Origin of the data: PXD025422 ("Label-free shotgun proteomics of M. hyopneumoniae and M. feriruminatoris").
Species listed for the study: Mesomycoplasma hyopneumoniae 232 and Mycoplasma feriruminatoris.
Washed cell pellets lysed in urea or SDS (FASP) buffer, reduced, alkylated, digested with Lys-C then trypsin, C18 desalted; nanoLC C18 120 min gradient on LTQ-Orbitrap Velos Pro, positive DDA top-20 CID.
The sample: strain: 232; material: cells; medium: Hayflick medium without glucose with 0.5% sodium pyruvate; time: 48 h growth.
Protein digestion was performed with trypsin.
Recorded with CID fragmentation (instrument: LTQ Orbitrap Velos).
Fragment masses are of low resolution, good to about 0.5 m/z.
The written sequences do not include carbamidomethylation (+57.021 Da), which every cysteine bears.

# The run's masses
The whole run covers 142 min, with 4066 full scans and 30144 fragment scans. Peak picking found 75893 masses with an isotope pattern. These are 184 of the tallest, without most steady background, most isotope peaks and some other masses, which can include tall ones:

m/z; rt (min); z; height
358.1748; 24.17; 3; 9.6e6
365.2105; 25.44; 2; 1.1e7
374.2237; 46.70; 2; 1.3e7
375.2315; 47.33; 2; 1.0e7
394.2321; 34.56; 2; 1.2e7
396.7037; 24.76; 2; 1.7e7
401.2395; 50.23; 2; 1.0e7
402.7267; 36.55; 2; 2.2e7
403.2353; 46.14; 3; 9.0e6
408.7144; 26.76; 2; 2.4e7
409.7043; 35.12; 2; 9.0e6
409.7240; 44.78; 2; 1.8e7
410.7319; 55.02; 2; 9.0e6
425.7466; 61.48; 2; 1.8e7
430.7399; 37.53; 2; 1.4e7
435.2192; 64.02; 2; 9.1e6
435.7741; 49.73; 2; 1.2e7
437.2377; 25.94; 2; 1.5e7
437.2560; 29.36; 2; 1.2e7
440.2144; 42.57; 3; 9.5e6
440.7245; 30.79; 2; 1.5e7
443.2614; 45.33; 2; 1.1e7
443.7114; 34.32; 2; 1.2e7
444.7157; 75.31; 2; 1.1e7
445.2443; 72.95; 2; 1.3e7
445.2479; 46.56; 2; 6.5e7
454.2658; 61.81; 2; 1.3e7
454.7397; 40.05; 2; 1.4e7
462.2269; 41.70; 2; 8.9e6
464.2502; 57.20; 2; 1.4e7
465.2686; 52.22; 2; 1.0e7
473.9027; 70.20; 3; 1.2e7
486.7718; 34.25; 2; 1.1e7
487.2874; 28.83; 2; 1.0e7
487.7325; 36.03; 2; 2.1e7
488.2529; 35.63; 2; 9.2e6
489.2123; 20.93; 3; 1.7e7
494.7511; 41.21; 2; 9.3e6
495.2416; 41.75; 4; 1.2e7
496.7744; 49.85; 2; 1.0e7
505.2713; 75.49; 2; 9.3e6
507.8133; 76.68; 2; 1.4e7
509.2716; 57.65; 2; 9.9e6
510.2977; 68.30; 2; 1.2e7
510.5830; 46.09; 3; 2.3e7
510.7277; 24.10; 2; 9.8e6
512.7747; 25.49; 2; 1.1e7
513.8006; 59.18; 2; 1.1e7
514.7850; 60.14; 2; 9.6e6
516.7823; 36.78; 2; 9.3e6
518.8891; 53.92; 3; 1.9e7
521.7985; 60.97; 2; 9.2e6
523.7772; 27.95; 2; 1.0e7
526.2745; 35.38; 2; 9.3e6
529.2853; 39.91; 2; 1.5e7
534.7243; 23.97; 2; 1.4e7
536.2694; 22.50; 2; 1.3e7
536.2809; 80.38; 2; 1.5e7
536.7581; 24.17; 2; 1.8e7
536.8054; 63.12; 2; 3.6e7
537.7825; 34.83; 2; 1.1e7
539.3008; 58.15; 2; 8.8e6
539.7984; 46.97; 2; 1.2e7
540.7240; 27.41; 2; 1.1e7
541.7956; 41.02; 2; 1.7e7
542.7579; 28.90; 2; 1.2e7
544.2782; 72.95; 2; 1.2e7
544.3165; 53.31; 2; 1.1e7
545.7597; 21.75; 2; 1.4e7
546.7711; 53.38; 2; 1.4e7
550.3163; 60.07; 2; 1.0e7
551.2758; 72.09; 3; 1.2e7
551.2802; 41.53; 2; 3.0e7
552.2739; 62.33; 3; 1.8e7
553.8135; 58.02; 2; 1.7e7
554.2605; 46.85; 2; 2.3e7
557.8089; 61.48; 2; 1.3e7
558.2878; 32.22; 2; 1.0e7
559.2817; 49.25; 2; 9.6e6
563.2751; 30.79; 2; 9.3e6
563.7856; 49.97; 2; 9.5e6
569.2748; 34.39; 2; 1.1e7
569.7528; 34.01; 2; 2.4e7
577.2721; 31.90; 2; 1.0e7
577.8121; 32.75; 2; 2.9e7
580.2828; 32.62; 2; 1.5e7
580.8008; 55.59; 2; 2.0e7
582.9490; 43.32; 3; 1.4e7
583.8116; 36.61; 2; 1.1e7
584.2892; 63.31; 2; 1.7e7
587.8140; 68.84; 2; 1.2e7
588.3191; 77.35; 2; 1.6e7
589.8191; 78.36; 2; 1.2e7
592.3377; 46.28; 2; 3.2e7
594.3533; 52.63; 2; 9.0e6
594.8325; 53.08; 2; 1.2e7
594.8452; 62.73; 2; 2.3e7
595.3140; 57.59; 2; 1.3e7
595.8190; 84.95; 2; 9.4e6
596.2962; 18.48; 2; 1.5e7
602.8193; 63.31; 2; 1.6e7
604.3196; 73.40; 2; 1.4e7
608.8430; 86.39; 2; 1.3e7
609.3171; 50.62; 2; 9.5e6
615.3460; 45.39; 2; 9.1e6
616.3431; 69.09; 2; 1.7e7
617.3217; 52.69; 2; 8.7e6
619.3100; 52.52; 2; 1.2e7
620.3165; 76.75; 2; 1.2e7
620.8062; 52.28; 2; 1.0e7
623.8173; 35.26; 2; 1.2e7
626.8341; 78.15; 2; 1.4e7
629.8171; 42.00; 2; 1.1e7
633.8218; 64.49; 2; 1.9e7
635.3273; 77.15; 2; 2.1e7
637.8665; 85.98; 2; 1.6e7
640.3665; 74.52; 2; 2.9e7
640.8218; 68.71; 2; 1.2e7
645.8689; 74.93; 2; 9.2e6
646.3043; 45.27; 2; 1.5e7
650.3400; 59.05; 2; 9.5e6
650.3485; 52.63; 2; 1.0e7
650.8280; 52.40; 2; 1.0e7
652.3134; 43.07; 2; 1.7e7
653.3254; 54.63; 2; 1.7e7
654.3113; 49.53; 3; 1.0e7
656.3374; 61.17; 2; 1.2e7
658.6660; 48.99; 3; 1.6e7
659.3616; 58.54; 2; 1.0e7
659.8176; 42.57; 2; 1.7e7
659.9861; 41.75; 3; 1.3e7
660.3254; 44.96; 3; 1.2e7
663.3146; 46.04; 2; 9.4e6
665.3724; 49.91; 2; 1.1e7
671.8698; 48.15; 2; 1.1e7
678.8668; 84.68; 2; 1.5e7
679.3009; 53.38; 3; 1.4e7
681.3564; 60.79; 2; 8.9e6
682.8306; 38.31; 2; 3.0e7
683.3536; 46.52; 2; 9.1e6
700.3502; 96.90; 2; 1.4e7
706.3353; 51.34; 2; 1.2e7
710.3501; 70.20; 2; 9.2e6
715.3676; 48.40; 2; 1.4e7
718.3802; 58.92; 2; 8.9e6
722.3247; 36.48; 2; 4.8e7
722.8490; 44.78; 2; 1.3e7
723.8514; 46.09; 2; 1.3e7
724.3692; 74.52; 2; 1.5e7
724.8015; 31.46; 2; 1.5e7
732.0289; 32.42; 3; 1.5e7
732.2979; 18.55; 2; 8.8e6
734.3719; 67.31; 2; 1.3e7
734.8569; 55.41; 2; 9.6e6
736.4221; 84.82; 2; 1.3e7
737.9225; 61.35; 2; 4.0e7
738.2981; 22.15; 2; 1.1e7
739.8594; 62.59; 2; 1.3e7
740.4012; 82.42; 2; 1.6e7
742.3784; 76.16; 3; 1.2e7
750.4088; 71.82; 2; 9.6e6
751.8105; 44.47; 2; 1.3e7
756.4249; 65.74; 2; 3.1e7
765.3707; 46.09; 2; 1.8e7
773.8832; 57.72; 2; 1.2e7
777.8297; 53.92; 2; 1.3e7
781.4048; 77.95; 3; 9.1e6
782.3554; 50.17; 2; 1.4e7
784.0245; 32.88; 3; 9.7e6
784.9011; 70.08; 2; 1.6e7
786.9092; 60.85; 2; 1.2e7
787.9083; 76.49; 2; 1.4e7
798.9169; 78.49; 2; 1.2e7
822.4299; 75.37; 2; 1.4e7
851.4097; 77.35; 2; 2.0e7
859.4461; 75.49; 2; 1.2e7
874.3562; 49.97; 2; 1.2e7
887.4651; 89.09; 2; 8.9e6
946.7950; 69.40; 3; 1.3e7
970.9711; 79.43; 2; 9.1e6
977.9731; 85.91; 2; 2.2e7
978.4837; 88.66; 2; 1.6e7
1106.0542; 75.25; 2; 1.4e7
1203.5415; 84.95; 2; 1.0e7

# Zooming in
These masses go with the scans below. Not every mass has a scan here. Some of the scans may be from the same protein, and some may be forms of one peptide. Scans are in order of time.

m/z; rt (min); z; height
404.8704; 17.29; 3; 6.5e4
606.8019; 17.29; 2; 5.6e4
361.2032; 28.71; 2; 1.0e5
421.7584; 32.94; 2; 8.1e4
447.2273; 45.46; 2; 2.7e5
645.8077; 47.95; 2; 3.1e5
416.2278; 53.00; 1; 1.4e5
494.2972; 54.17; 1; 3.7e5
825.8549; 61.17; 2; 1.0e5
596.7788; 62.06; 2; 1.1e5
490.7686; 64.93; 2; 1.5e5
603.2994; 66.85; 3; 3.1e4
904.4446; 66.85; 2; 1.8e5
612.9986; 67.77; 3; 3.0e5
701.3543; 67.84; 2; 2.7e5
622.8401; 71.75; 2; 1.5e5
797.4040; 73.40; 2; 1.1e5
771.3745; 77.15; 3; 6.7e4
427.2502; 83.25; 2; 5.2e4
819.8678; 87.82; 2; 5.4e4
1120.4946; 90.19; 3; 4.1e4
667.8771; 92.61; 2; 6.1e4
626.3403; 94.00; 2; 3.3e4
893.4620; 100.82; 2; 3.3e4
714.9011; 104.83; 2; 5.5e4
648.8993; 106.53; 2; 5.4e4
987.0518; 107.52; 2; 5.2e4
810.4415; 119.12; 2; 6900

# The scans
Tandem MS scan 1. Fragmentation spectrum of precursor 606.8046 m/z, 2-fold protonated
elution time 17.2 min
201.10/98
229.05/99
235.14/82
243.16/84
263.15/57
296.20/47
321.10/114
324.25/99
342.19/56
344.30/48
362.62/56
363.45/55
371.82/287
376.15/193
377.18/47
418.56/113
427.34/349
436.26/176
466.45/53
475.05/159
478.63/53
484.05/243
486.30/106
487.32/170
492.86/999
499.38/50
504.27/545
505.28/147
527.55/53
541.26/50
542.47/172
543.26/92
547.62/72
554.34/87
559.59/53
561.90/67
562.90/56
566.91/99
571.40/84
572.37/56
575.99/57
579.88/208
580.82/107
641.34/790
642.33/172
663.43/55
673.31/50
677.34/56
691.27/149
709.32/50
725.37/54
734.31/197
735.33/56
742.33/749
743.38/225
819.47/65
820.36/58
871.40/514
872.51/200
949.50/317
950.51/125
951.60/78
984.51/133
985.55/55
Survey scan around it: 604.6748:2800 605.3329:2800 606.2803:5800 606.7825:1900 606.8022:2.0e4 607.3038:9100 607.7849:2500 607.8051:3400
Fragment assignments:
376.15 → y3 +NSR
504.27 → y4 +Q
641.34 → y5 +H
321.10 → y5++
742.33 → y6 +T
371.82 → y6++
871.40 → y7 +E
436.26 → y7++
984.51 → y8 +I
492.86 → y8++
542.47 → y9++ +V
229.05 → b2 +EV
342.19 → b3 +I
709.32 → b6 +ETH
486.30 → y4-H2O
487.32 → y4-NH3
725.37 → y6-NH3
427.34 → y7-H2O++
324.25 → b3-H2O
554.34 → b5-H2O
691.27 → b6-H2O
819.47 → b7-H2O
201.10 → a2
377.18 → y3 isotope
505.28 → y4 isotope
642.33 → y5 isotope
743.38 → y6 isotope
872.51 → y7 isotope
985.55 → y8 isotope
Top candidate: EVIETHQNSR - near certain
Source protein: RAP domain-containing protein (mhp067, Q601Y4, Mesomycoplasma hyopneumoniae)

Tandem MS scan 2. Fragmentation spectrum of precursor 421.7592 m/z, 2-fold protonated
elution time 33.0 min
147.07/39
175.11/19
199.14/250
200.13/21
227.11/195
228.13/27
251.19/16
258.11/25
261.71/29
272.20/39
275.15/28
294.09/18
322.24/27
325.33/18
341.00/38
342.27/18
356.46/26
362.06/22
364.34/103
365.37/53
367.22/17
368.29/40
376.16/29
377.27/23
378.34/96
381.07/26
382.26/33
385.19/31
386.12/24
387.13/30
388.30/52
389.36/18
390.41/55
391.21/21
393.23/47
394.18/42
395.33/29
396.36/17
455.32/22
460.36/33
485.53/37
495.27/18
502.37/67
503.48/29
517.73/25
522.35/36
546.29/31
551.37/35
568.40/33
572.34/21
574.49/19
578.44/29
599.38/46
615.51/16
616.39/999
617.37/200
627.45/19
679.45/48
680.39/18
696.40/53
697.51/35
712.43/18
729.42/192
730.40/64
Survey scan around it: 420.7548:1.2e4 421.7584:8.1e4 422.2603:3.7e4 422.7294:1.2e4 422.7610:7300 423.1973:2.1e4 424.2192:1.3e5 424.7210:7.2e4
Fragment assignments:
147.07 → y1 +K
275.15 → y2 +Q
388.30 → y3 +I
502.37 → y4 +N
616.39 → y5 +N
729.42 → y6 +L
227.11 → b2 +IL
455.32 → b4 +NN
568.40 → b5 +I
696.40 → b6 +Q
258.11 → y2-NH3
551.37 → b5-NH3
679.45 → b6-NH3
199.14 → a2
389.36 → y3 isotope
503.48 → y4 isotope
617.37 → y5 isotope
680.39 → b6-NH3 isotope
730.40 → y6 isotope
Top candidate: ILNNIQK - near certain
Source protein: Uncharacterized protein (mhp334, Q600X0, Mesomycoplasma hyopneumoniae)

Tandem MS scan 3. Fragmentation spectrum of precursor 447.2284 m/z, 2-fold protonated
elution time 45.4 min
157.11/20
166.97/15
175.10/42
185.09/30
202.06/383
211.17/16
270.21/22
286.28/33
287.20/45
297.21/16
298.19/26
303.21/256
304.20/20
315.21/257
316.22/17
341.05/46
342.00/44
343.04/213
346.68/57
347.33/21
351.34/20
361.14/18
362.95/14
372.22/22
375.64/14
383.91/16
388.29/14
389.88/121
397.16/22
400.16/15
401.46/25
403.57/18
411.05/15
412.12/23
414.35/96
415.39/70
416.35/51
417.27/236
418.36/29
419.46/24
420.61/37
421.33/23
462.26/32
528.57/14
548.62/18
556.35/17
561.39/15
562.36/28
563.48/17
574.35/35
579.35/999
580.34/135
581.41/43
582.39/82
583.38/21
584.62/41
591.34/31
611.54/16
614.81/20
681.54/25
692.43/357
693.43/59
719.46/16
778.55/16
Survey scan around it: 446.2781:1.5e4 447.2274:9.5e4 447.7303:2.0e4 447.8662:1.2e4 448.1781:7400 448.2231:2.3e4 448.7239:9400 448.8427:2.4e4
Fragment assignments:
175.10 → y1 +R
303.21 → y2 +Q
579.35 → y4 +FE
692.43 → y5 +I
346.68 → y5++
202.06 → b2 +SN
315.21 → b3 +I
462.26 → b4 +F
591.34 → b5 +E
157.11 → y1-H2O
562.36 → y4-NH3
185.09 → b2-NH3
298.19 → b3-NH3
574.35 → b5-NH3
287.20 → a3
580.34 → y4 isotope
693.43 → y5 isotope
Top candidate: SNIFEQR - near certain
Source protein: 5-deoxy-glucuronate isomerase (mhp151, Q601Q0, Mesomycoplasma hyopneumoniae)

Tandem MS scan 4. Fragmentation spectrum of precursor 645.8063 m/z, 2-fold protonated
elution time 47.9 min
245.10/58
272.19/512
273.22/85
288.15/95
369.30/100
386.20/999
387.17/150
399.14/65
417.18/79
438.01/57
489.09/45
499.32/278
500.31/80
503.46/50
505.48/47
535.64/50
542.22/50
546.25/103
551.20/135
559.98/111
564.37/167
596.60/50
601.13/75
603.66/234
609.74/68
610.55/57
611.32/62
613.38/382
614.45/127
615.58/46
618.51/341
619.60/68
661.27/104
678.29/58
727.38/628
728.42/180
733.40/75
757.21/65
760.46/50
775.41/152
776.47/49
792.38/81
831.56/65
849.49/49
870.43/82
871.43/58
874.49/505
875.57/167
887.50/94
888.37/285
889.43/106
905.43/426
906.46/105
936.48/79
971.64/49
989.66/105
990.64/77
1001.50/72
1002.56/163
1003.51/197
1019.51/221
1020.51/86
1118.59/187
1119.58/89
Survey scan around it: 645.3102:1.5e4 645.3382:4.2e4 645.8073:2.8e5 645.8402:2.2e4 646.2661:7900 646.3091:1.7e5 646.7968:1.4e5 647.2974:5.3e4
Fragment assignments:
272.19 → y2 +PR
386.20 → y3 +N
499.32 → y4 +I
613.38 → y5 +N
727.38 → y6 +N
874.49 → y7 +F
1003.51 → y8 +E
1118.59 → y9 +D
559.98 → y9++
288.15 → b3 +TAD
417.18 → b4 +E
564.37 → b5 +F
678.29 → b6 +N
792.38 → b7 +N
905.43 → b8 +I
1019.51 → b9 +N
369.30 → y3-NH3
399.14 → b4-H2O
546.25 → b5-H2O
661.27 → b6-NH3
775.41 → b7-NH3
887.50 → b8-H2O
888.37 → b8-NH3
1001.50 → b9-H2O
387.17 → y3 isotope
500.31 → y4 isotope
614.45 → y5 isotope
728.42 → y6 isotope
776.47 → b7-NH3 isotope
875.57 → y7 isotope
889.43 → b8-NH3 isotope
906.46 → b8 isotope
1020.51 → b9 isotope
1119.58 → y9 isotope
Top candidate: TADEFNNINPR - near certain
Source protein: RAP domain-containing protein (mhp067, Q601Y4, Mesomycoplasma hyopneumoniae)

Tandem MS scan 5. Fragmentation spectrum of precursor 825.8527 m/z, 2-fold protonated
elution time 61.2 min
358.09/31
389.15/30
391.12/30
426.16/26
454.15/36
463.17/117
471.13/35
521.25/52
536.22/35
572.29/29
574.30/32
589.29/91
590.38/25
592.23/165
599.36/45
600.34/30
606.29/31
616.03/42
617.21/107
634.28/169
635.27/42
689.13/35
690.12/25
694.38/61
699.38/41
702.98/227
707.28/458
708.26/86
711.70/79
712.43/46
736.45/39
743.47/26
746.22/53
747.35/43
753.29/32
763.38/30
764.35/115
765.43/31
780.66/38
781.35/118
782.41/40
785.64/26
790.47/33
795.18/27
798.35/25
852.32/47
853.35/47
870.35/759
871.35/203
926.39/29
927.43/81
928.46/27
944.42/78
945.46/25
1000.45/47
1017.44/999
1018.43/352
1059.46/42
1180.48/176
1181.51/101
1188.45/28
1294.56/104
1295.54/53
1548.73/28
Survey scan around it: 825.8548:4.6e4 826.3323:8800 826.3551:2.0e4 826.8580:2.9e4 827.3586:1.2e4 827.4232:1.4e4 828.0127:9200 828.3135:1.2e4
Fragment assignments:
463.17 → y4
592.23 → y5 +E
707.28 → y6 +D
870.35 → y7 +Y
1017.44 → y8 +F
1180.48 → y9 +Y
1294.56 → y10 +N
471.13 → b4
634.28 → b5 +Y
781.35 → b6 +F
944.42 → b7 +Y
1059.46 → b8 +D
1188.45 → b9 +E
358.09 → y3-H2O
574.30 → y5-H2O
852.32 → y7-H2O
1000.45 → y8-NH3
702.98 → y11-H2O++
454.15 → b4-NH3
617.21 → b5-NH3
763.38 → b6-H2O
764.35 → b6-NH3
926.39 → b7-H2O
927.43 → b7-NH3
606.29 → a5
635.27 → b5 isotope
708.26 → y6 isotope
765.43 → b6-NH3 isotope
782.41 → b6 isotope
871.35 → y7 isotope
928.46 → b7-NH3 isotope
945.46 → b7 isotope
1018.43 → y8 isotope
1181.51 → y9 isotope
1295.54 → y10 isotope
Top candidate: LDQNYFYDESNSR - near certain
Source protein: 5-deoxy-glucuronate isomerase (mhp151, Q601Q0, Mesomycoplasma hyopneumoniae)

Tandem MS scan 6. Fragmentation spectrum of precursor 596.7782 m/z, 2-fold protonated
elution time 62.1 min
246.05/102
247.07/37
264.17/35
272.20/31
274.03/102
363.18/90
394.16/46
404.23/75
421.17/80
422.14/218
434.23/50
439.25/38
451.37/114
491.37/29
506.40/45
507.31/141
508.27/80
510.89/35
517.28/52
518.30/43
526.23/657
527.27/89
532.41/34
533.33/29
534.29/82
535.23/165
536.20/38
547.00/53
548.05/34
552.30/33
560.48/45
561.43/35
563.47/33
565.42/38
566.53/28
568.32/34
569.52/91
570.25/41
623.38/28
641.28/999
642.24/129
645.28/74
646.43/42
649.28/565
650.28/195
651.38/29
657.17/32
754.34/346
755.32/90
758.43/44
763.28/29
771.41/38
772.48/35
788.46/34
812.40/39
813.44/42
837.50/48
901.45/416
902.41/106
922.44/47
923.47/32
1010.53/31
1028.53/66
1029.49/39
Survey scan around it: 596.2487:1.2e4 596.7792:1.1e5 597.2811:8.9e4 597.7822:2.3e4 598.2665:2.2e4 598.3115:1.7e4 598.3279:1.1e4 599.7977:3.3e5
Fragment assignments:
363.18 → y3 +SEK
526.23 → y4 +Y
641.28 → y5 +D
754.34 → y6 +I
901.45 → y7 +F
451.37 → y7++
439.25 → b3 +QYF
552.30 → b4 +I
274.03 → b2-H2O
421.17 → b3-H2O
422.14 → b3-NH3
534.29 → b4-H2O
535.23 → b4-NH3
649.28 → b5-H2O
812.40 → b6-H2O
813.44 → b6-NH3
1028.53 → b8-H2O
264.17 → a2
527.27 → y4 isotope
536.20 → b4-NH3 isotope
642.24 → y5 isotope
755.32 → y6 isotope
902.41 → y7 isotope
Top candidate: QYFIDYSEK - near certain
Source protein: Gcp-like domain-containing protein (mhp554, Q600A2, Mesomycoplasma hyopneumoniae)

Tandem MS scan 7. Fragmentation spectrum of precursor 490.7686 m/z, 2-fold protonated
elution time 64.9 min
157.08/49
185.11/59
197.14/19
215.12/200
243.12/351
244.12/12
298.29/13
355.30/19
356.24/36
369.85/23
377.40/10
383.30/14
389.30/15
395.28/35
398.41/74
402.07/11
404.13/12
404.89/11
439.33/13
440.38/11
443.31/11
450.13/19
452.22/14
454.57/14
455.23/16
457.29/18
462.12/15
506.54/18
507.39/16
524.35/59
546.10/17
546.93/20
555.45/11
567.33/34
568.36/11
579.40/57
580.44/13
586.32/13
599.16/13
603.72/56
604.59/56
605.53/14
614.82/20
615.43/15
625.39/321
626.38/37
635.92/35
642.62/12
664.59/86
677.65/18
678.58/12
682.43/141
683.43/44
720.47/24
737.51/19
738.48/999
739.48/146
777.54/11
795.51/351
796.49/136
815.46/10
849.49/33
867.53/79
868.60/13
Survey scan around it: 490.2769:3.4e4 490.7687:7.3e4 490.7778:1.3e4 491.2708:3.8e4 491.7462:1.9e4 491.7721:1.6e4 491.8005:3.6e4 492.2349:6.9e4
Fragment assignments:
395.28 → y3 +FTK
524.35 → y4 +E
625.39 → y5 +T
738.48 → y6 +I
369.85 → y6++
867.53 → y7 +E
243.12 → b2 +LE
356.24 → b3 +I
720.47 → y6-H2O
849.49 → y7-H2O
215.12 → a2
626.38 → y5 isotope
739.48 → y6 isotope
868.60 → y7 isotope
Top candidate: LEITEFTK - near certain
Source protein: Gcp-like domain-containing protein (mhp554, Q600A2, Mesomycoplasma hyopneumoniae)

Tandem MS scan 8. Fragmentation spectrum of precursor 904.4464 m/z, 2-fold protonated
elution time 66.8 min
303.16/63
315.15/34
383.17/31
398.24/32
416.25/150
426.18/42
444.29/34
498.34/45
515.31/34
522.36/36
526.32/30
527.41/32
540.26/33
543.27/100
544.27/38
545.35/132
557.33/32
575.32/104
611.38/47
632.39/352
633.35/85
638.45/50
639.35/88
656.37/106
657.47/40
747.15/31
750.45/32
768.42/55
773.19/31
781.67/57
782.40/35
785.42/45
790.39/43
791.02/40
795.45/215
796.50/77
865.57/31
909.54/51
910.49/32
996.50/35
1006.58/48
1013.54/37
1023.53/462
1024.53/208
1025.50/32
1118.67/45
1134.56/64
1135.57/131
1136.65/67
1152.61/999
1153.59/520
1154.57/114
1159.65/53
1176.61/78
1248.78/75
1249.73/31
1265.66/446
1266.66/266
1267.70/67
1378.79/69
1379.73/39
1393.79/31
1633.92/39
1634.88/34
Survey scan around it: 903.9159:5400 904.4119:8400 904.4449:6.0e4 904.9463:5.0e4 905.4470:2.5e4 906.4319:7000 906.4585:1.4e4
Fragment assignments:
303.16 → y2 +QR
416.25 → y3 +L
545.35 → y4 +E
632.39 → y5 +S
795.45 → y6 +Y
909.54 → y7 +N
1023.53 → y8 +N
1152.61 → y9 +E
1265.66 → y10 +I
1378.79 → y11 +L
747.15 → y12++ +N
790.39 → y13++ +S
543.27 → b5
656.37 → b6 +I
785.42 → b7 +E
1013.54 → b9 +NN
1176.61 → b10 +Y
1633.92 → b14
398.24 → y3-H2O
527.41 → y4-H2O
1006.58 → y8-NH3
1134.56 → y9-H2O
1135.57 → y9-NH3
526.32 → b5-NH3
638.45 → b6-H2O
639.35 → b6-NH3
768.42 → b7-NH3
996.50 → b9-NH3
1159.65 → b10-NH3
515.31 → a5
544.27 → b5 isotope
633.35 → y5 isotope
657.47 → b6 isotope
796.50 → y6 isotope
910.49 → y7 isotope
1024.53 → y8 isotope
1136.65 → y9-NH3 isotope
1153.59 → y9 isotope
1266.66 → y10 isotope
1379.73 → y11 isotope
1634.88 → b14 isotope
Top candidate: VESNLIENNYSELQR - near certain
Source protein: RAP domain-containing protein (mhp067, Q601Y4, Mesomycoplasma hyopneumoniae)

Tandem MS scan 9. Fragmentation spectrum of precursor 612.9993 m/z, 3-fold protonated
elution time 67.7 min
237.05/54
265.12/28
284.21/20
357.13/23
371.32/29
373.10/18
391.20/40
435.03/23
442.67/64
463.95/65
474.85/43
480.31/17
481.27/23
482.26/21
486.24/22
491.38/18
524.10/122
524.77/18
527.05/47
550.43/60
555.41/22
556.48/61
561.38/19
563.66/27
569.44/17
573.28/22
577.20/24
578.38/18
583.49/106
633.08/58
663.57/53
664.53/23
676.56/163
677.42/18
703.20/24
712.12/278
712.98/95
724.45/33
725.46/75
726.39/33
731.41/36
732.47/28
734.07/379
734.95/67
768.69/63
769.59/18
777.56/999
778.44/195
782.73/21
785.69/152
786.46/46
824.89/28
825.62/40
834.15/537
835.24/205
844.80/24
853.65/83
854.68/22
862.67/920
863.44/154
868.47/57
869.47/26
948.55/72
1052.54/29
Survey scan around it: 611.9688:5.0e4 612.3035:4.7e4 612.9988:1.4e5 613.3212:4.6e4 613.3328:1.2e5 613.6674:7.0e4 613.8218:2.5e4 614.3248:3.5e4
Fragment assignments:
731.41 → y6
868.47 → y7 +H
1052.54 → y9 +AI
527.05 → y9++
583.49 → y10++ +I
633.08 → y11++ +V
676.56 → y12++ +S
734.07 → y13++ +D
777.56 → y14++ +S
834.15 → y15++ +L
862.67 → y16++ +G
284.21 → b3 +IGL
371.32 → b4 +S
486.24 → b5 +D
573.28 → b6 +S
785.69 → b8 +VI
853.65 → y16-H2O++
869.47 → y7 isotope
Top candidate: IGLSDSVIAIHNENINK - near certain
Source protein: RAP domain-containing protein (mhp067, Q601Y4, Mesomycoplasma hyopneumoniae)

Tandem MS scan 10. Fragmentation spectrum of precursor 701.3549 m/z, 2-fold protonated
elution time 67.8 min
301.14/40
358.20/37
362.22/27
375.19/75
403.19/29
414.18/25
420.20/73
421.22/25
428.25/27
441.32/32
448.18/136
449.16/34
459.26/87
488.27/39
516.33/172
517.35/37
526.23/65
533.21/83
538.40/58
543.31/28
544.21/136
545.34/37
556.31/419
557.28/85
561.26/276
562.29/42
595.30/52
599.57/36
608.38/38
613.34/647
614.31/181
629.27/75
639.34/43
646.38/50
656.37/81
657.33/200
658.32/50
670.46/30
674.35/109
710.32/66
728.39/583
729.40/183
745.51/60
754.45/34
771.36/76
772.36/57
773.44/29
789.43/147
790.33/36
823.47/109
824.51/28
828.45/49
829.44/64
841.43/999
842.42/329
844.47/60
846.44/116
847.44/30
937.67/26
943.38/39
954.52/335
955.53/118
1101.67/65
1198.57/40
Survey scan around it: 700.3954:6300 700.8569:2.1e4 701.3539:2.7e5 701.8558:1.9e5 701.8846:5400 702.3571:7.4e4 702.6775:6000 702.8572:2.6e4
Fragment assignments:
362.22 → y4
459.26 → y5 +P
556.31 → y6 +P
613.34 → y7 +G
728.39 → y8 +D
841.43 → y9 +L
954.52 → y10 +I
1101.67 → y11 +F
608.38 → y12++ +N
301.14 → b3 +GEN
448.18 → b4 +F
561.26 → b5 +I
674.35 → b6 +L
789.43 → b7 +D
846.44 → b8 +G
943.38 → b9 +P
441.32 → y5-H2O
595.30 → y7-H2O
710.32 → y8-H2O
823.47 → y9-H2O
543.31 → b5-H2O
544.21 → b5-NH3
656.37 → b6-H2O
657.33 → b6-NH3
771.36 → b7-H2O
828.45 → b8-H2O
829.44 → b8-NH3
420.20 → a4
533.21 → a5
646.38 → a6
449.16 → b4 isotope
545.34 → b5-NH3 isotope
557.28 → y6 isotope
562.29 → b5 isotope
614.31 → y7 isotope
658.32 → b6-NH3 isotope
729.40 → y8 isotope
790.33 → b7 isotope
842.42 → y9 isotope
847.44 → b8 isotope
955.53 → y10 isotope
Top candidate: GENFILDGPPGTGK - near certain
Source protein: RAP domain-containing protein (mhp067, Q601Y4, Mesomycoplasma hyopneumoniae)

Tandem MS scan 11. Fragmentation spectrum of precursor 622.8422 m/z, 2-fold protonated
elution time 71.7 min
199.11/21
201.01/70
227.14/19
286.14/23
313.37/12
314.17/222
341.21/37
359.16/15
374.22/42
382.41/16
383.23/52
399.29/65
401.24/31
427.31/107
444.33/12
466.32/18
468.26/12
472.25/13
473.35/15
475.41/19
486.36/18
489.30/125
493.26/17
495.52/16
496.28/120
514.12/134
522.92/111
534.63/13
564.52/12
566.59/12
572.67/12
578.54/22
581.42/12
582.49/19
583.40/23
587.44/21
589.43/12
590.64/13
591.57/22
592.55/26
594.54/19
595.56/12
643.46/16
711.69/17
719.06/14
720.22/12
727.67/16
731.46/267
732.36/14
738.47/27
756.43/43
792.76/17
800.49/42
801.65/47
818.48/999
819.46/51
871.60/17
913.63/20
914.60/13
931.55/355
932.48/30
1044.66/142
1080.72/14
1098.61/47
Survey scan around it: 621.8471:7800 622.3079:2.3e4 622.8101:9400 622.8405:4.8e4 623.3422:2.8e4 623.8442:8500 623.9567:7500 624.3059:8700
Fragment assignments:
374.22 → y3 +NLK
489.30 → y4 +D
731.46 → y6 +LE
818.48 → y7 +S
931.55 → y8 +I
1044.66 → y9 +I
522.92 → y9++
587.44 → y10++ +E
201.01 → b2 +AE
314.17 → b3 +I
427.31 → b4 +I
756.43 → b7 +SLE
1098.61 → b10 +DNL
800.49 → y7-H2O
913.63 → y8-H2O
514.12 → y9-H2O++
578.54 → y10-H2O++
496.28 → b5-H2O
738.47 → b7-H2O
286.14 → a3
399.29 → a4
732.36 → y6 isotope
819.46 → y7 isotope
932.48 → y8 isotope
Top candidate: AEIISLEDNLK - near certain
Source protein: RAP domain-containing protein (mhp067, Q601Y4, Mesomycoplasma hyopneumoniae)

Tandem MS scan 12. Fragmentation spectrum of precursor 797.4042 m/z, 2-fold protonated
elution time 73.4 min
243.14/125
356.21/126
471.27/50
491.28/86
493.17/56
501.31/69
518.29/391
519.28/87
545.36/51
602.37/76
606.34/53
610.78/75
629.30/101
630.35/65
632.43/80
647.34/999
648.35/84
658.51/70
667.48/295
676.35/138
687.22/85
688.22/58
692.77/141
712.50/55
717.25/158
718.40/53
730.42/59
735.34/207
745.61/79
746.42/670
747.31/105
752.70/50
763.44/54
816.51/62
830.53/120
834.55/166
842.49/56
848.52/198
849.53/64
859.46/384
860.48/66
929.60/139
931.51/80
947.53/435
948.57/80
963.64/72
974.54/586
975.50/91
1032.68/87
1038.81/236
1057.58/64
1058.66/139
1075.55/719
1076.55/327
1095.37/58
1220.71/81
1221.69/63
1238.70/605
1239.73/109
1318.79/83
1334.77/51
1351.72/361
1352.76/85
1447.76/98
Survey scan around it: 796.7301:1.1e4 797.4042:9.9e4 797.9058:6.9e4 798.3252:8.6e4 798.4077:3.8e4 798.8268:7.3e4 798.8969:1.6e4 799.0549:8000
Fragment assignments:
518.29 → y4
647.34 → y5 +E
746.42 → y6 +V
859.46 → y7 +L
974.54 → y8 +D
1075.55 → y9 +T
1238.70 → y10 +Y
1351.72 → y11 +I
676.35 → y11++
243.14 → b2 +IE
356.21 → b3 +I
519.28 → b4 +Y
735.34 → b6 +TD
848.52 → b7 +L
947.53 → b8 +V
1318.79 → b11 +ENQ
1447.76 → b12 +E
629.30 → y5-H2O
842.49 → y7-NH3
1057.58 → y9-H2O
610.78 → y10-H2O++
1334.77 → y11-NH3
667.48 → y11-H2O++
602.37 → b5-H2O
830.53 → b7-H2O
929.60 → b8-H2O
1058.66 → b9-H2O
491.28 → a4
648.35 → y5 isotope
747.31 → y6 isotope
849.53 → b7 isotope
860.48 → y7 isotope
948.57 → b8 isotope
975.50 → y8 isotope
1239.73 → y10 isotope
1352.76 → y11 isotope
Top candidate: IEIYTDLVENQEK - near certain
Source protein: RAP domain-containing protein (mhp067, Q601Y4, Mesomycoplasma hyopneumoniae)

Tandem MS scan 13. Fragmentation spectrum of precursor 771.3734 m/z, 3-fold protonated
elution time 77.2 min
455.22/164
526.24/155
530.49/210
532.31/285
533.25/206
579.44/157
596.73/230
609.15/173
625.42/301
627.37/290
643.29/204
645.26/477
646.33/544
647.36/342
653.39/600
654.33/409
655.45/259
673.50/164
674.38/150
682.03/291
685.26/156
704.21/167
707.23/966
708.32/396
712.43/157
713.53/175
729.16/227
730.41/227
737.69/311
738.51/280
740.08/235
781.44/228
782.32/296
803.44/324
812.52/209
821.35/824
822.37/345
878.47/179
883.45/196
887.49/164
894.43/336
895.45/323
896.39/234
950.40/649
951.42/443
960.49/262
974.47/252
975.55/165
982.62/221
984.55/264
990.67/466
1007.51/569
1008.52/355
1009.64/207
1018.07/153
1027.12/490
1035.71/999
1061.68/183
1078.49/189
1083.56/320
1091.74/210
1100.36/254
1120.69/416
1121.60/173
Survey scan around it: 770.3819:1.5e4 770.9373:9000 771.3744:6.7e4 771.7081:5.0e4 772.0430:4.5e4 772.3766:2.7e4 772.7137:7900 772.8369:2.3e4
Fragment assignments:
707.23 → y5
950.40 → y7 +EN
1078.49 → y8 +Q
596.73 → y9++ +N
653.39 → y10++ +L
1035.71 → y16++
1007.51 → b8
1120.69 → b9 +L
682.03 → b11++ +NQ
990.67 → b16++
1083.56 → b17++ +W
821.35 → y6 or b7
951.42 → y7 isotope
1008.52 → b8 isotope
1121.60 → b9 isotope
Top candidate: IEAQEHLWLNQENPNYWK - near certain
Source protein: 5-deoxy-glucuronate isomerase (mhp151, Q601Q0, Mesomycoplasma hyopneumoniae)

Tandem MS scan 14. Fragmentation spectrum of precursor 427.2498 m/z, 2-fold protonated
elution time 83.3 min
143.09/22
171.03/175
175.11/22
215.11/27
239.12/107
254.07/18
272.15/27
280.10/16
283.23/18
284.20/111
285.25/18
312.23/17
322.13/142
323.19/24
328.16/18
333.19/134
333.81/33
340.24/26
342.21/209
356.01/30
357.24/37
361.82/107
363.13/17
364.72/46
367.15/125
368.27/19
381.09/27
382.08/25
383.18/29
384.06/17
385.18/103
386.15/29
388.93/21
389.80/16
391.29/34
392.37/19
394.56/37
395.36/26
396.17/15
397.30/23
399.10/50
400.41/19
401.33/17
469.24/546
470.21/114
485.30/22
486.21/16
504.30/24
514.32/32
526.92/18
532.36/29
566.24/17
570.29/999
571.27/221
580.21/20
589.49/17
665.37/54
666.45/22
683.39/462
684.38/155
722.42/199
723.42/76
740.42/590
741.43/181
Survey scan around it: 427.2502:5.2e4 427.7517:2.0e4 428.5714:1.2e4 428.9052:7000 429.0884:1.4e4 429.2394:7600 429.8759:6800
Fragment assignments:
175.11 → y1 +R
322.13 → y2 +F
469.24 → y3 +F
570.29 → y4 +T
683.39 → y5 +L
342.21 → y5++
740.42 → y6 +G
171.03 → b2 +IG
284.20 → b3 +L
385.18 → b4 +T
532.36 → b5 +F
665.37 → y5-H2O
333.19 → y5-H2O++
722.42 → y6-H2O
361.82 → y6-H2O++
367.15 → b4-H2O
514.32 → b5-H2O
143.09 → a2
357.24 → a4
504.30 → a5
368.27 → b4-H2O isotope
386.15 → b4 isotope
470.21 → y3 isotope
571.27 → y4 isotope
684.38 → y5 isotope
741.43 → y6 isotope
Top candidate: IGLTFFR - near certain
Source protein: Gcp-like domain-containing protein (mhp554, Q600A2, Mesomycoplasma hyopneumoniae)

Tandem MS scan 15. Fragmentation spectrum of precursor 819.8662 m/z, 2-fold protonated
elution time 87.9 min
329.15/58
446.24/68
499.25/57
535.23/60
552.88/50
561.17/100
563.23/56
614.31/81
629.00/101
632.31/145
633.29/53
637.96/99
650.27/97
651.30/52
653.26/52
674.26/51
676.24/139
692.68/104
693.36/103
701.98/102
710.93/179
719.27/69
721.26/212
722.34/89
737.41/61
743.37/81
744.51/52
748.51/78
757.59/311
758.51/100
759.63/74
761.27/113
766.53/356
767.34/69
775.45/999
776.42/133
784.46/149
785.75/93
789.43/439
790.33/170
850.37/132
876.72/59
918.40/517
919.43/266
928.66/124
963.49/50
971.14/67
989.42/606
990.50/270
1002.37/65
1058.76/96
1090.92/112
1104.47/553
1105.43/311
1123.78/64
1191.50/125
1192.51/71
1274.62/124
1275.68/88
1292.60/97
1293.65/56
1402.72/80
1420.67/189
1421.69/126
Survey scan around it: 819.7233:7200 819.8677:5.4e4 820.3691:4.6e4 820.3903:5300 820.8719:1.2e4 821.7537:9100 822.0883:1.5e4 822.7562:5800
Fragment assignments:
650.27 → y6
721.26 → y7 +A
850.37 → y8 +E
963.49 → y9 +L
563.23 → b4
676.24 → b5 +I
789.43 → b6 +L
918.40 → b7 +E
989.42 → b8 +A
1104.47 → b9 +D
552.88 → b9++
1191.50 → b10 +S
1292.60 → b11 +T
1420.67 → b12 +Q
710.93 → b12++
775.45 → b13++ +E
329.15 → y3-H2O
632.31 → y6-H2O
1274.62 → b11-H2O
761.27 → a6
651.30 → y6 isotope
722.34 → y7 isotope
790.33 → b6 isotope
919.43 → b7 isotope
990.50 → b8 isotope
1105.43 → b9 isotope
1192.51 → b10 isotope
1275.68 → b11-H2O isotope
1293.65 → b11 isotope
1421.69 → b12 isotope
Top candidate: DYFHILEADSTQEA - near certain
Source protein: RAP domain-containing protein (mhp067, Q601Y4, Mesomycoplasma hyopneumoniae)

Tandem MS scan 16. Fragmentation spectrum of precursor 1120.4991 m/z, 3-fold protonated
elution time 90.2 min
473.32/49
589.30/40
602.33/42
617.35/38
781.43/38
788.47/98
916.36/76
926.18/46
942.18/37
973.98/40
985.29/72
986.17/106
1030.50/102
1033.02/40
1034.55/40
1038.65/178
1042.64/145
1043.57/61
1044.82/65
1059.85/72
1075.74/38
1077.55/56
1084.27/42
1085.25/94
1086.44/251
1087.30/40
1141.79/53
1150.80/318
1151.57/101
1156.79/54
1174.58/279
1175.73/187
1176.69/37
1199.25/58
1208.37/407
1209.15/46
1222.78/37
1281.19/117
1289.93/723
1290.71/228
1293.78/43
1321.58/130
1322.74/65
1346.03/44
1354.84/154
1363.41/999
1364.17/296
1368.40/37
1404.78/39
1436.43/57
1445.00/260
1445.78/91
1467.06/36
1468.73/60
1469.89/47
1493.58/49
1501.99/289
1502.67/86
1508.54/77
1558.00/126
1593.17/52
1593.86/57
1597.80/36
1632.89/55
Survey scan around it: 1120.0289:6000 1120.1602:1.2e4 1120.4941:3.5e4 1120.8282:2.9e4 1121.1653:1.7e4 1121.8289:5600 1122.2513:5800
Fragment assignments:
473.32 → y4
602.33 → y5 +E
788.47 → y6 +W
1030.50 → y8 +NQ
1174.58 → y10 +GS
1321.58 → y11 +F
1468.73 → y12 +F
1597.80 → y13 +E
942.18 → y15++ +RE
1086.44 → y18++ +SN[Deamidated]S
1150.80 → y19++ +E
1208.37 → y20++ +D
1289.93 → y21++ +Y
1363.41 → y22++ +F
1445.00 → y23++ +Y
1501.99 → y24++ +N
781.43 → b6
1222.78 → b20++
1558.00 → b25++
1593.17 → b26++ +A
1281.19 → y21-H2O++
1354.84 → y22-H2O++
1038.65 → y25-H2O+++
617.35 → b5-NH3
1175.73 → y10 isotope
1322.74 → y11 isotope
1469.89 → y12 isotope
Top candidate: LDQNYFYDESN[Deamidated]SREEFFGSNQWEQVAR - likely / LDQNYFYDESNSREEFFGSNQWEQVAR selected as M+1 - long shot
Source protein: 5-deoxy-glucuronate isomerase (mhp151, Q601Q0, Mesomycoplasma hyopneumoniae)

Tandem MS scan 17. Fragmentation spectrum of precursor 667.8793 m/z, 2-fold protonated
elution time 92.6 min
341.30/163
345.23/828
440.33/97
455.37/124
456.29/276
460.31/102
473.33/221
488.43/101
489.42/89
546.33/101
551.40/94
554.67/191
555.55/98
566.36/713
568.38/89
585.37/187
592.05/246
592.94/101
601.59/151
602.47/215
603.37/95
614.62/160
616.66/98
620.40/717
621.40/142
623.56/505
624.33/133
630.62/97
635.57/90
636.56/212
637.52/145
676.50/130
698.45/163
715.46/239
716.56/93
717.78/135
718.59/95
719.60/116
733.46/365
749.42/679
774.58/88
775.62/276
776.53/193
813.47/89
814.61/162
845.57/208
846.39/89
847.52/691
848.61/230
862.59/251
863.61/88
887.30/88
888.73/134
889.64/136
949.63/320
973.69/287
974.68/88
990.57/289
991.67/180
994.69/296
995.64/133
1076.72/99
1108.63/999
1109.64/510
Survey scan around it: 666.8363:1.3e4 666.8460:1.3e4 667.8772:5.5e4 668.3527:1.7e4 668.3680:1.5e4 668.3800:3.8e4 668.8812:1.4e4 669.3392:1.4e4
Fragment assignments:
345.23 → y3 +PTK
473.33 → y4 +Q
620.40 → y5 +F
733.46 → y6 +L
847.52 → y7 +N
994.69 → y8 +F
1108.63 → y9 +N
341.30 → b3 +LIN
488.43 → b4 +F
715.46 → b6 +NL
862.59 → b7 +F
990.57 → b8 +Q
456.29 → y4-NH3
585.37 → b5-NH3
698.45 → b6-NH3
460.31 → a4
621.40 → y5 isotope
716.56 → b6 isotope
848.61 → y7 isotope
863.61 → b7 isotope
991.67 → b8 isotope
995.64 → y8 isotope
1109.64 → y9 isotope
Top candidate: LINFNLFQPTK - near certain
Source protein: RAP domain-containing protein (mhp067, Q601Y4, Mesomycoplasma hyopneumoniae)

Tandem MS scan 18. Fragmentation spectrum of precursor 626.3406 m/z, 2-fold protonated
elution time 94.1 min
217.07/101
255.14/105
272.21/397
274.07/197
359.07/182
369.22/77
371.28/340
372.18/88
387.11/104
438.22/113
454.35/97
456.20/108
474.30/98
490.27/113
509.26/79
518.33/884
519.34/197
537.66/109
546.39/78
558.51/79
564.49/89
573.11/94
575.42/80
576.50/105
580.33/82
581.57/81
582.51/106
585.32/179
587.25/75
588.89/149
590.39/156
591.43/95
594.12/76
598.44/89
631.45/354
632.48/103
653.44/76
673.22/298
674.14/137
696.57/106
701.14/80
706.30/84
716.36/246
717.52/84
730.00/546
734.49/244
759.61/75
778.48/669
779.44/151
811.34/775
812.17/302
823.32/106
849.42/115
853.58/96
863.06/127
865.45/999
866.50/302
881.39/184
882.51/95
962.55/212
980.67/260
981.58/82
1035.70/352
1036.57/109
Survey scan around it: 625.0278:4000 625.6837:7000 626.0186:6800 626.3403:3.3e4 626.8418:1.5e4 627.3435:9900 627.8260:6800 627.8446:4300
Fragment assignments:
272.21 → y2 +PR
371.28 → y3 +V
518.33 → y4 +F
631.45 → y5 +I
778.48 → y6 +F
865.45 → y7 +S
1035.70 → y9 +GL
217.07 → b2 +SE
274.07 → b3 +G
387.11 → b4 +L
474.30 → b5 +S
734.49 → b7 +FI
881.39 → b8 +F
980.67 → b9 +V
255.14 → y2-NH3
509.26 → y9-H2O++
369.22 → b4-H2O
456.20 → b5-H2O
716.36 → b7-H2O
962.55 → b9-H2O
372.18 → y3 isotope
519.34 → y4 isotope
632.48 → y5 isotope
717.52 → b7-H2O isotope
779.44 → y6 isotope
866.50 → y7 isotope
882.51 → b8 isotope
981.58 → b9 isotope
1036.57 → y9 isotope
Top candidate: SEGLSFIFVPR - near certain
Source protein: Uncharacterized protein (mhp334, Q600X0, Mesomycoplasma hyopneumoniae)

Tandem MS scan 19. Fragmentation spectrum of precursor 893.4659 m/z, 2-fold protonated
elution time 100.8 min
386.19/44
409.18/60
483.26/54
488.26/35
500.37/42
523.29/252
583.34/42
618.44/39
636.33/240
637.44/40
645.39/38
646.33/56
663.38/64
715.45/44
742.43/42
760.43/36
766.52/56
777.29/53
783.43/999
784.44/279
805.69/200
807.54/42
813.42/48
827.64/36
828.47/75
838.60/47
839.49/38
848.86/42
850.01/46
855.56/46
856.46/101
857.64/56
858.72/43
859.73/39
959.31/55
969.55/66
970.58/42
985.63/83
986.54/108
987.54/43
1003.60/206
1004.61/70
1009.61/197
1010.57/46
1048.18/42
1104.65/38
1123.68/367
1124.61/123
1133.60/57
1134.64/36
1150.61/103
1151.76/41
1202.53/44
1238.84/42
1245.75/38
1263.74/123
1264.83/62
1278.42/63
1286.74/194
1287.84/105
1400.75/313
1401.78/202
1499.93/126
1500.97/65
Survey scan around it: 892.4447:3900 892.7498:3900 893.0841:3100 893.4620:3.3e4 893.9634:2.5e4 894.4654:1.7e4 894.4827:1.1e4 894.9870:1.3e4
Fragment assignments:
409.18 → y3 +FDK
523.29 → y4 +N
636.33 → y5 +L
783.43 → y6 +F
1009.61 → y8 +LI
1123.68 → y9 +N
1286.74 → y10 +Y
1400.75 → y11 +N
1499.93 → y12 +V
386.19 → b4
500.37 → b5 +N
663.38 → b6 +Y
777.29 → b7 +N
1003.60 → b9 +LI
1150.61 → b10 +F
1263.74 → b11 +L
618.44 → y5-H2O
766.52 → y6-NH3
805.69 → y13-H2O++
483.26 → b5-NH3
645.39 → b6-H2O
646.33 → b6-NH3
760.43 → b7-NH3
985.63 → b9-H2O
986.54 → b9-NH3
1133.60 → b10-NH3
1245.75 → b11-H2O
637.44 → y5 isotope
784.44 → y6 isotope
987.54 → b9-NH3 isotope
1004.61 → b9 isotope
1010.57 → y8 isotope
1124.61 → y9 isotope
1134.64 → b10-NH3 isotope
1151.76 → b10 isotope
1264.83 → b11 isotope
1287.84 → y10 isotope
1401.78 → y11 isotope
1500.97 → y12 isotope
Top candidate: ASQVNYNLIFLNFDK - near certain
Source protein: Gcp-like domain-containing protein (mhp554, Q600A2, Mesomycoplasma hyopneumoniae)

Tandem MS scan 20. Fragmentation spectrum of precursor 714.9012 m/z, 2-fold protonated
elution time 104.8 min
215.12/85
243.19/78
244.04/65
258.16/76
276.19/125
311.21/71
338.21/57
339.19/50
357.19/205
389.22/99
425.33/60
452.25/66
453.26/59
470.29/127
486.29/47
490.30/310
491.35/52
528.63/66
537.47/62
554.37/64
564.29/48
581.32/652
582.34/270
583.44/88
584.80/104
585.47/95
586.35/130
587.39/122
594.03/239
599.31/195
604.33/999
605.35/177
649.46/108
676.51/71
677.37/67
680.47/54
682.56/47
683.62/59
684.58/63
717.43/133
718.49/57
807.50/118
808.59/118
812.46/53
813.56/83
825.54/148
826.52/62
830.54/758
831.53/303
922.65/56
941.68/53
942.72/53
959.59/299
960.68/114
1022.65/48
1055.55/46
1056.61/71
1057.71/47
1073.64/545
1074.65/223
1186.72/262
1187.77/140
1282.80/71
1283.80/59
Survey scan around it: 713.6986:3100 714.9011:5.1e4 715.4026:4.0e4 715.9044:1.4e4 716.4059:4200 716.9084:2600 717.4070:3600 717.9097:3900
Fragment assignments:
276.19 → y2 +EK
389.22 → y3 +L
490.30 → y4 +T
604.33 → y5 +N
717.43 → y6 +L
830.54 → y7 +L
959.59 → y8 +E
1073.64 → y9 +N
537.47 → y9++
1186.72 → y10 +I
594.03 → y10++
243.19 → b2 +EI
470.29 → b4 +IN
599.31 → b5 +E
825.54 → b7 +LL
258.16 → y2-H2O
586.35 → y5-H2O
812.46 → y7-H2O
813.56 → y7-NH3
941.68 → y8-H2O
1055.55 → y9-H2O
1056.61 → y9-NH3
338.21 → b3-H2O
452.25 → b4-H2O
581.32 → b5-H2O
807.50 → b7-H2O
922.65 → b8-NH3
1022.65 → b9-H2O
215.12 → a2
491.35 → y4 isotope
605.35 → y5 isotope
718.49 → y6 isotope
826.52 → b7 isotope
831.53 → y7 isotope
960.68 → y8 isotope
1057.71 → y9-NH3 isotope
1074.65 → y9 isotope
1187.77 → y10 isotope
Top candidate: EIINELLNTLEK - near certain
Source protein: RAP domain-containing protein (mhp067, Q601Y4, Mesomycoplasma hyopneumoniae)

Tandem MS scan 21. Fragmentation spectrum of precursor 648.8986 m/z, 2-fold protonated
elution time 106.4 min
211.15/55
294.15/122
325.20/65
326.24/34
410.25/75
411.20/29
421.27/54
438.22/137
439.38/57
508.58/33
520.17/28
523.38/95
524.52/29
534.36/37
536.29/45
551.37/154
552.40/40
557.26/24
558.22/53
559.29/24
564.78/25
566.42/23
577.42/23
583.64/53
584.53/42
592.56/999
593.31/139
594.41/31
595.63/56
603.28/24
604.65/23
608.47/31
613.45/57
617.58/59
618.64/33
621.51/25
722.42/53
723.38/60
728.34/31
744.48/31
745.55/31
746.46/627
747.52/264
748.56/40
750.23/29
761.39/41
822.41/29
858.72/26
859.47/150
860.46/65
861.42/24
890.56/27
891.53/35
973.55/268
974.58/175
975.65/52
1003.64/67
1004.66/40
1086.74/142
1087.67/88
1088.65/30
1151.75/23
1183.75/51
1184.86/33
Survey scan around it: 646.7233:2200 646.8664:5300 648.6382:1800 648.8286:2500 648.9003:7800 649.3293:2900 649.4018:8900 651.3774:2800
Fragment assignments:
294.15 → y2 +FK
536.29 → y4 +LE
325.20 → y5++ +L
746.46 → y6 +P
859.47 → y7 +I
973.55 → y8 +N
1086.74 → y9 +L
1183.75 → y10 +P
592.56 → y10++
211.15 → b2 +IP
438.22 → b4 +LN
551.37 → b5 +I
1003.64 → b9
728.34 → y6-H2O
421.27 → b4-NH3
534.36 → b5-NH3
744.48 → b7-NH3
410.25 → a4
523.38 → a5
552.40 → b5 isotope
747.52 → y6 isotope
860.46 → y7 isotope
974.58 → y8 isotope
1004.66 → b9 isotope
1087.67 → y9 isotope
1184.86 → y10 isotope
Top candidate: IPLNIPLLEFK - near certain
Source protein: RAP domain-containing protein (mhp067, Q601Y4, Mesomycoplasma hyopneumoniae)

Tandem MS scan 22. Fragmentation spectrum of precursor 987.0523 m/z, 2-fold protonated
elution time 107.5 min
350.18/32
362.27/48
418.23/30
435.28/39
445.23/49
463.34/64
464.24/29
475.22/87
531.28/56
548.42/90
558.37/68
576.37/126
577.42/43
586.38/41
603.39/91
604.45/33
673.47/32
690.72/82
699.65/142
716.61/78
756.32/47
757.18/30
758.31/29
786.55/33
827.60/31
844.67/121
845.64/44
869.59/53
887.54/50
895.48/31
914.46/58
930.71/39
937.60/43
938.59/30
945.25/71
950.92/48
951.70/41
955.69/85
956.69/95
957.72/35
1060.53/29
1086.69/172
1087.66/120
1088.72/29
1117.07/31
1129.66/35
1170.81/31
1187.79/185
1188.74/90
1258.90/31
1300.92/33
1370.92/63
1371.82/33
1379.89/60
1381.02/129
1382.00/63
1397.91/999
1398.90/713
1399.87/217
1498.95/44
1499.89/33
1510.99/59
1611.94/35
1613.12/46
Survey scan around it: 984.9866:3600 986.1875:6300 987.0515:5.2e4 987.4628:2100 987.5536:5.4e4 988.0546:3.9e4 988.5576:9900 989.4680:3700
Fragment assignments:
362.27 → y3 +NTK
475.22 → y4 +I
603.39 → y5 +Q
716.61 → y6 +L
844.67 → y7 +Q
1086.69 → y9 +LE
1187.79 → y10 +T
1300.92 → y11 +L
1397.91 → y12 +P
699.65 → y12++
1510.99 → y13 +L
930.71 → y16++ +SDF
463.34 → b4
576.37 → b5 +L
673.47 → b6 +P
786.55 → b7 +L
887.54 → b8 +T
1129.66 → b10 +LE
1370.92 → b12 +QL
1498.95 → b13 +Q
1611.94 → b14 +I
586.38 → y5-NH3
827.60 → y7-NH3
955.69 → y8-H2O
956.69 → y8-NH3
1170.81 → y10-NH3
1379.89 → y12-H2O
690.72 → y12-H2O++
445.23 → b4-H2O
558.37 → b5-H2O
869.59 → b8-H2O
435.28 → a4
548.42 → a5
577.42 → b5 isotope
604.45 → y5 isotope
845.64 → y7 isotope
957.72 → y8-NH3 isotope
1087.66 → y9 isotope
1188.74 → y10 isotope
1371.82 → b12 isotope
1398.90 → y12 isotope
1499.89 → b13 isotope
Top candidate: LSDFLPLTLEQLQINTK - near certain
Source protein: RAP domain-containing protein (mhp067, Q601Y4, Mesomycoplasma hyopneumoniae)

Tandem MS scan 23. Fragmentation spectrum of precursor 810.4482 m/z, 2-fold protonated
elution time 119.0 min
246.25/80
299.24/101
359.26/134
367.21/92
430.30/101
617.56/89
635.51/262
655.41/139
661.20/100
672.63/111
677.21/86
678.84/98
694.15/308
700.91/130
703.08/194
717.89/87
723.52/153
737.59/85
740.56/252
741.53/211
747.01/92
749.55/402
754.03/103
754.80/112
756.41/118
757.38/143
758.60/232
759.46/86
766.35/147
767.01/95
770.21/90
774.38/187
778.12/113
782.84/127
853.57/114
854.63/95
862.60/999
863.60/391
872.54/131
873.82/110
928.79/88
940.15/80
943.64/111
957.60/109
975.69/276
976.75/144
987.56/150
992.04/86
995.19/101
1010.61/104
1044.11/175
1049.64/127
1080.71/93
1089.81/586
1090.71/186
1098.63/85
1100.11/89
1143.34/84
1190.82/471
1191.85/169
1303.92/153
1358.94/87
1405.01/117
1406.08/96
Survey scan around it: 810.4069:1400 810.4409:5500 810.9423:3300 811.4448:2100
Fragment assignments:
246.25 → y2 +AR
359.26 → y3 +L
635.51 → y5 +EF
749.55 → y6 +N
862.60 → y7 +I
975.69 → y8 +I
1089.81 → y9 +N
1190.82 → y10 +T
1303.92 → y11 +I
1405.01 → y12 +T
703.08 → y12++
430.30 → b4
758.60 → b7 +TNI
694.15 → y12-H2O++
299.24 → b3-H2O
740.56 → b7-H2O
853.57 → b8-H2O
617.56 → a6 or y5-H2O
759.46 → b7 isotope
863.60 → y7 isotope
976.75 → y8 isotope
1090.71 → y9 isotope
1191.85 → y10 isotope
1406.08 → y12 isotope
Top candidate: SQTITNIINEFLAR - very likely
Source protein: RAP domain-containing protein (mhp067, Q601Y4, Mesomycoplasma hyopneumoniae)

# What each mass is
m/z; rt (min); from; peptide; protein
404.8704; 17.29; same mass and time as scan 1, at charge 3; EVIETHQNSR; mhp067
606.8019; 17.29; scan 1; EVIETHQNSR; mhp067
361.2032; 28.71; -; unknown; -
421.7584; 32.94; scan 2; ILNNIQK; mhp334
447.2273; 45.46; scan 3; SNIFEQR; mhp151
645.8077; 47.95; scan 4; TADEFNNINPR; mhp067
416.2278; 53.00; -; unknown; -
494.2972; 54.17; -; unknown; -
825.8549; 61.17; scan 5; LDQNYFYDESNSR; mhp151
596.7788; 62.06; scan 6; QYFIDYSEK; mhp554
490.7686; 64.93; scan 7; LEITEFTK; mhp554
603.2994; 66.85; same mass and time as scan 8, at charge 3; VESNLIENNYSELQR; mhp067
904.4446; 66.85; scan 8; VESNLIENNYSELQR; mhp067
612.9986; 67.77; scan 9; IGLSDSVIAIHNENINK; mhp067
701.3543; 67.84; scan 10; GENFILDGPPGTGK; mhp067
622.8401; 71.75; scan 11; AEIISLEDNLK; mhp067
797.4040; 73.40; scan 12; IEIYTDLVENQEK; mhp067
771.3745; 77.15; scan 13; IEAQEHLWLNQENPNYWK; mhp151
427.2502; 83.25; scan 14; IGLTFFR; mhp554
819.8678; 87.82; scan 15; DYFHILEADSTQEA; mhp067
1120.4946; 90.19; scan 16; LDQNYFYDESN[Deamidated]SREEFFGSNQWEQVAR (uncertain); mhp151
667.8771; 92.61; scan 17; LINFNLFQPTK; mhp067
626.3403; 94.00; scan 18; SEGLSFIFVPR; mhp334
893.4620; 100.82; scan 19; ASQVNYNLIFLNFDK; mhp554
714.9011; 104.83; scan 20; EIINELLNTLEK; mhp067
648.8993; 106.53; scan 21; IPLNIPLLEFK; mhp067
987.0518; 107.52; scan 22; LSDFLPLTLEQLQINTK; mhp067
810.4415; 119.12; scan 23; SQTITNIINEFLAR; mhp067

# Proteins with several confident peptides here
- Scans 1, 4, 8, 9, 10, 11, 12, 15, 17, 20, 21, 22 and 23: 13 peptides of RAP domain-containing protein (mhp067, Q601Y4, Mesomycoplasma hyopneumoniae). These scans cover residues 26-36, 82-98, 256-268, 300-324, 332-359, 383-399, 401-412, 422-436, 608-618 and 624-644 of its 1566 residues.
- Scans 2 and 18: 2 peptides of Uncharacterized protein (mhp334, Q600X0, Mesomycoplasma hyopneumoniae). These scans cover residues 200-210 and 297-303 of its 442 residues.
- Scans 3, 5, 13 and 16: 4 peptides of 5-deoxy-glucuronate isomerase (mhp151, Q601Q0, Mesomycoplasma hyopneumoniae). These scans cover residues 75-81, 113-139 and 246-263 of its 268 residues.
- Scans 6, 7, 14 and 19: 4 peptides of Gcp-like domain-containing protein (mhp554, Q600A2, Mesomycoplasma hyopneumoniae). These scans cover residues 55-62, 77-83, 111-119 and 145-159 of its 179 residues.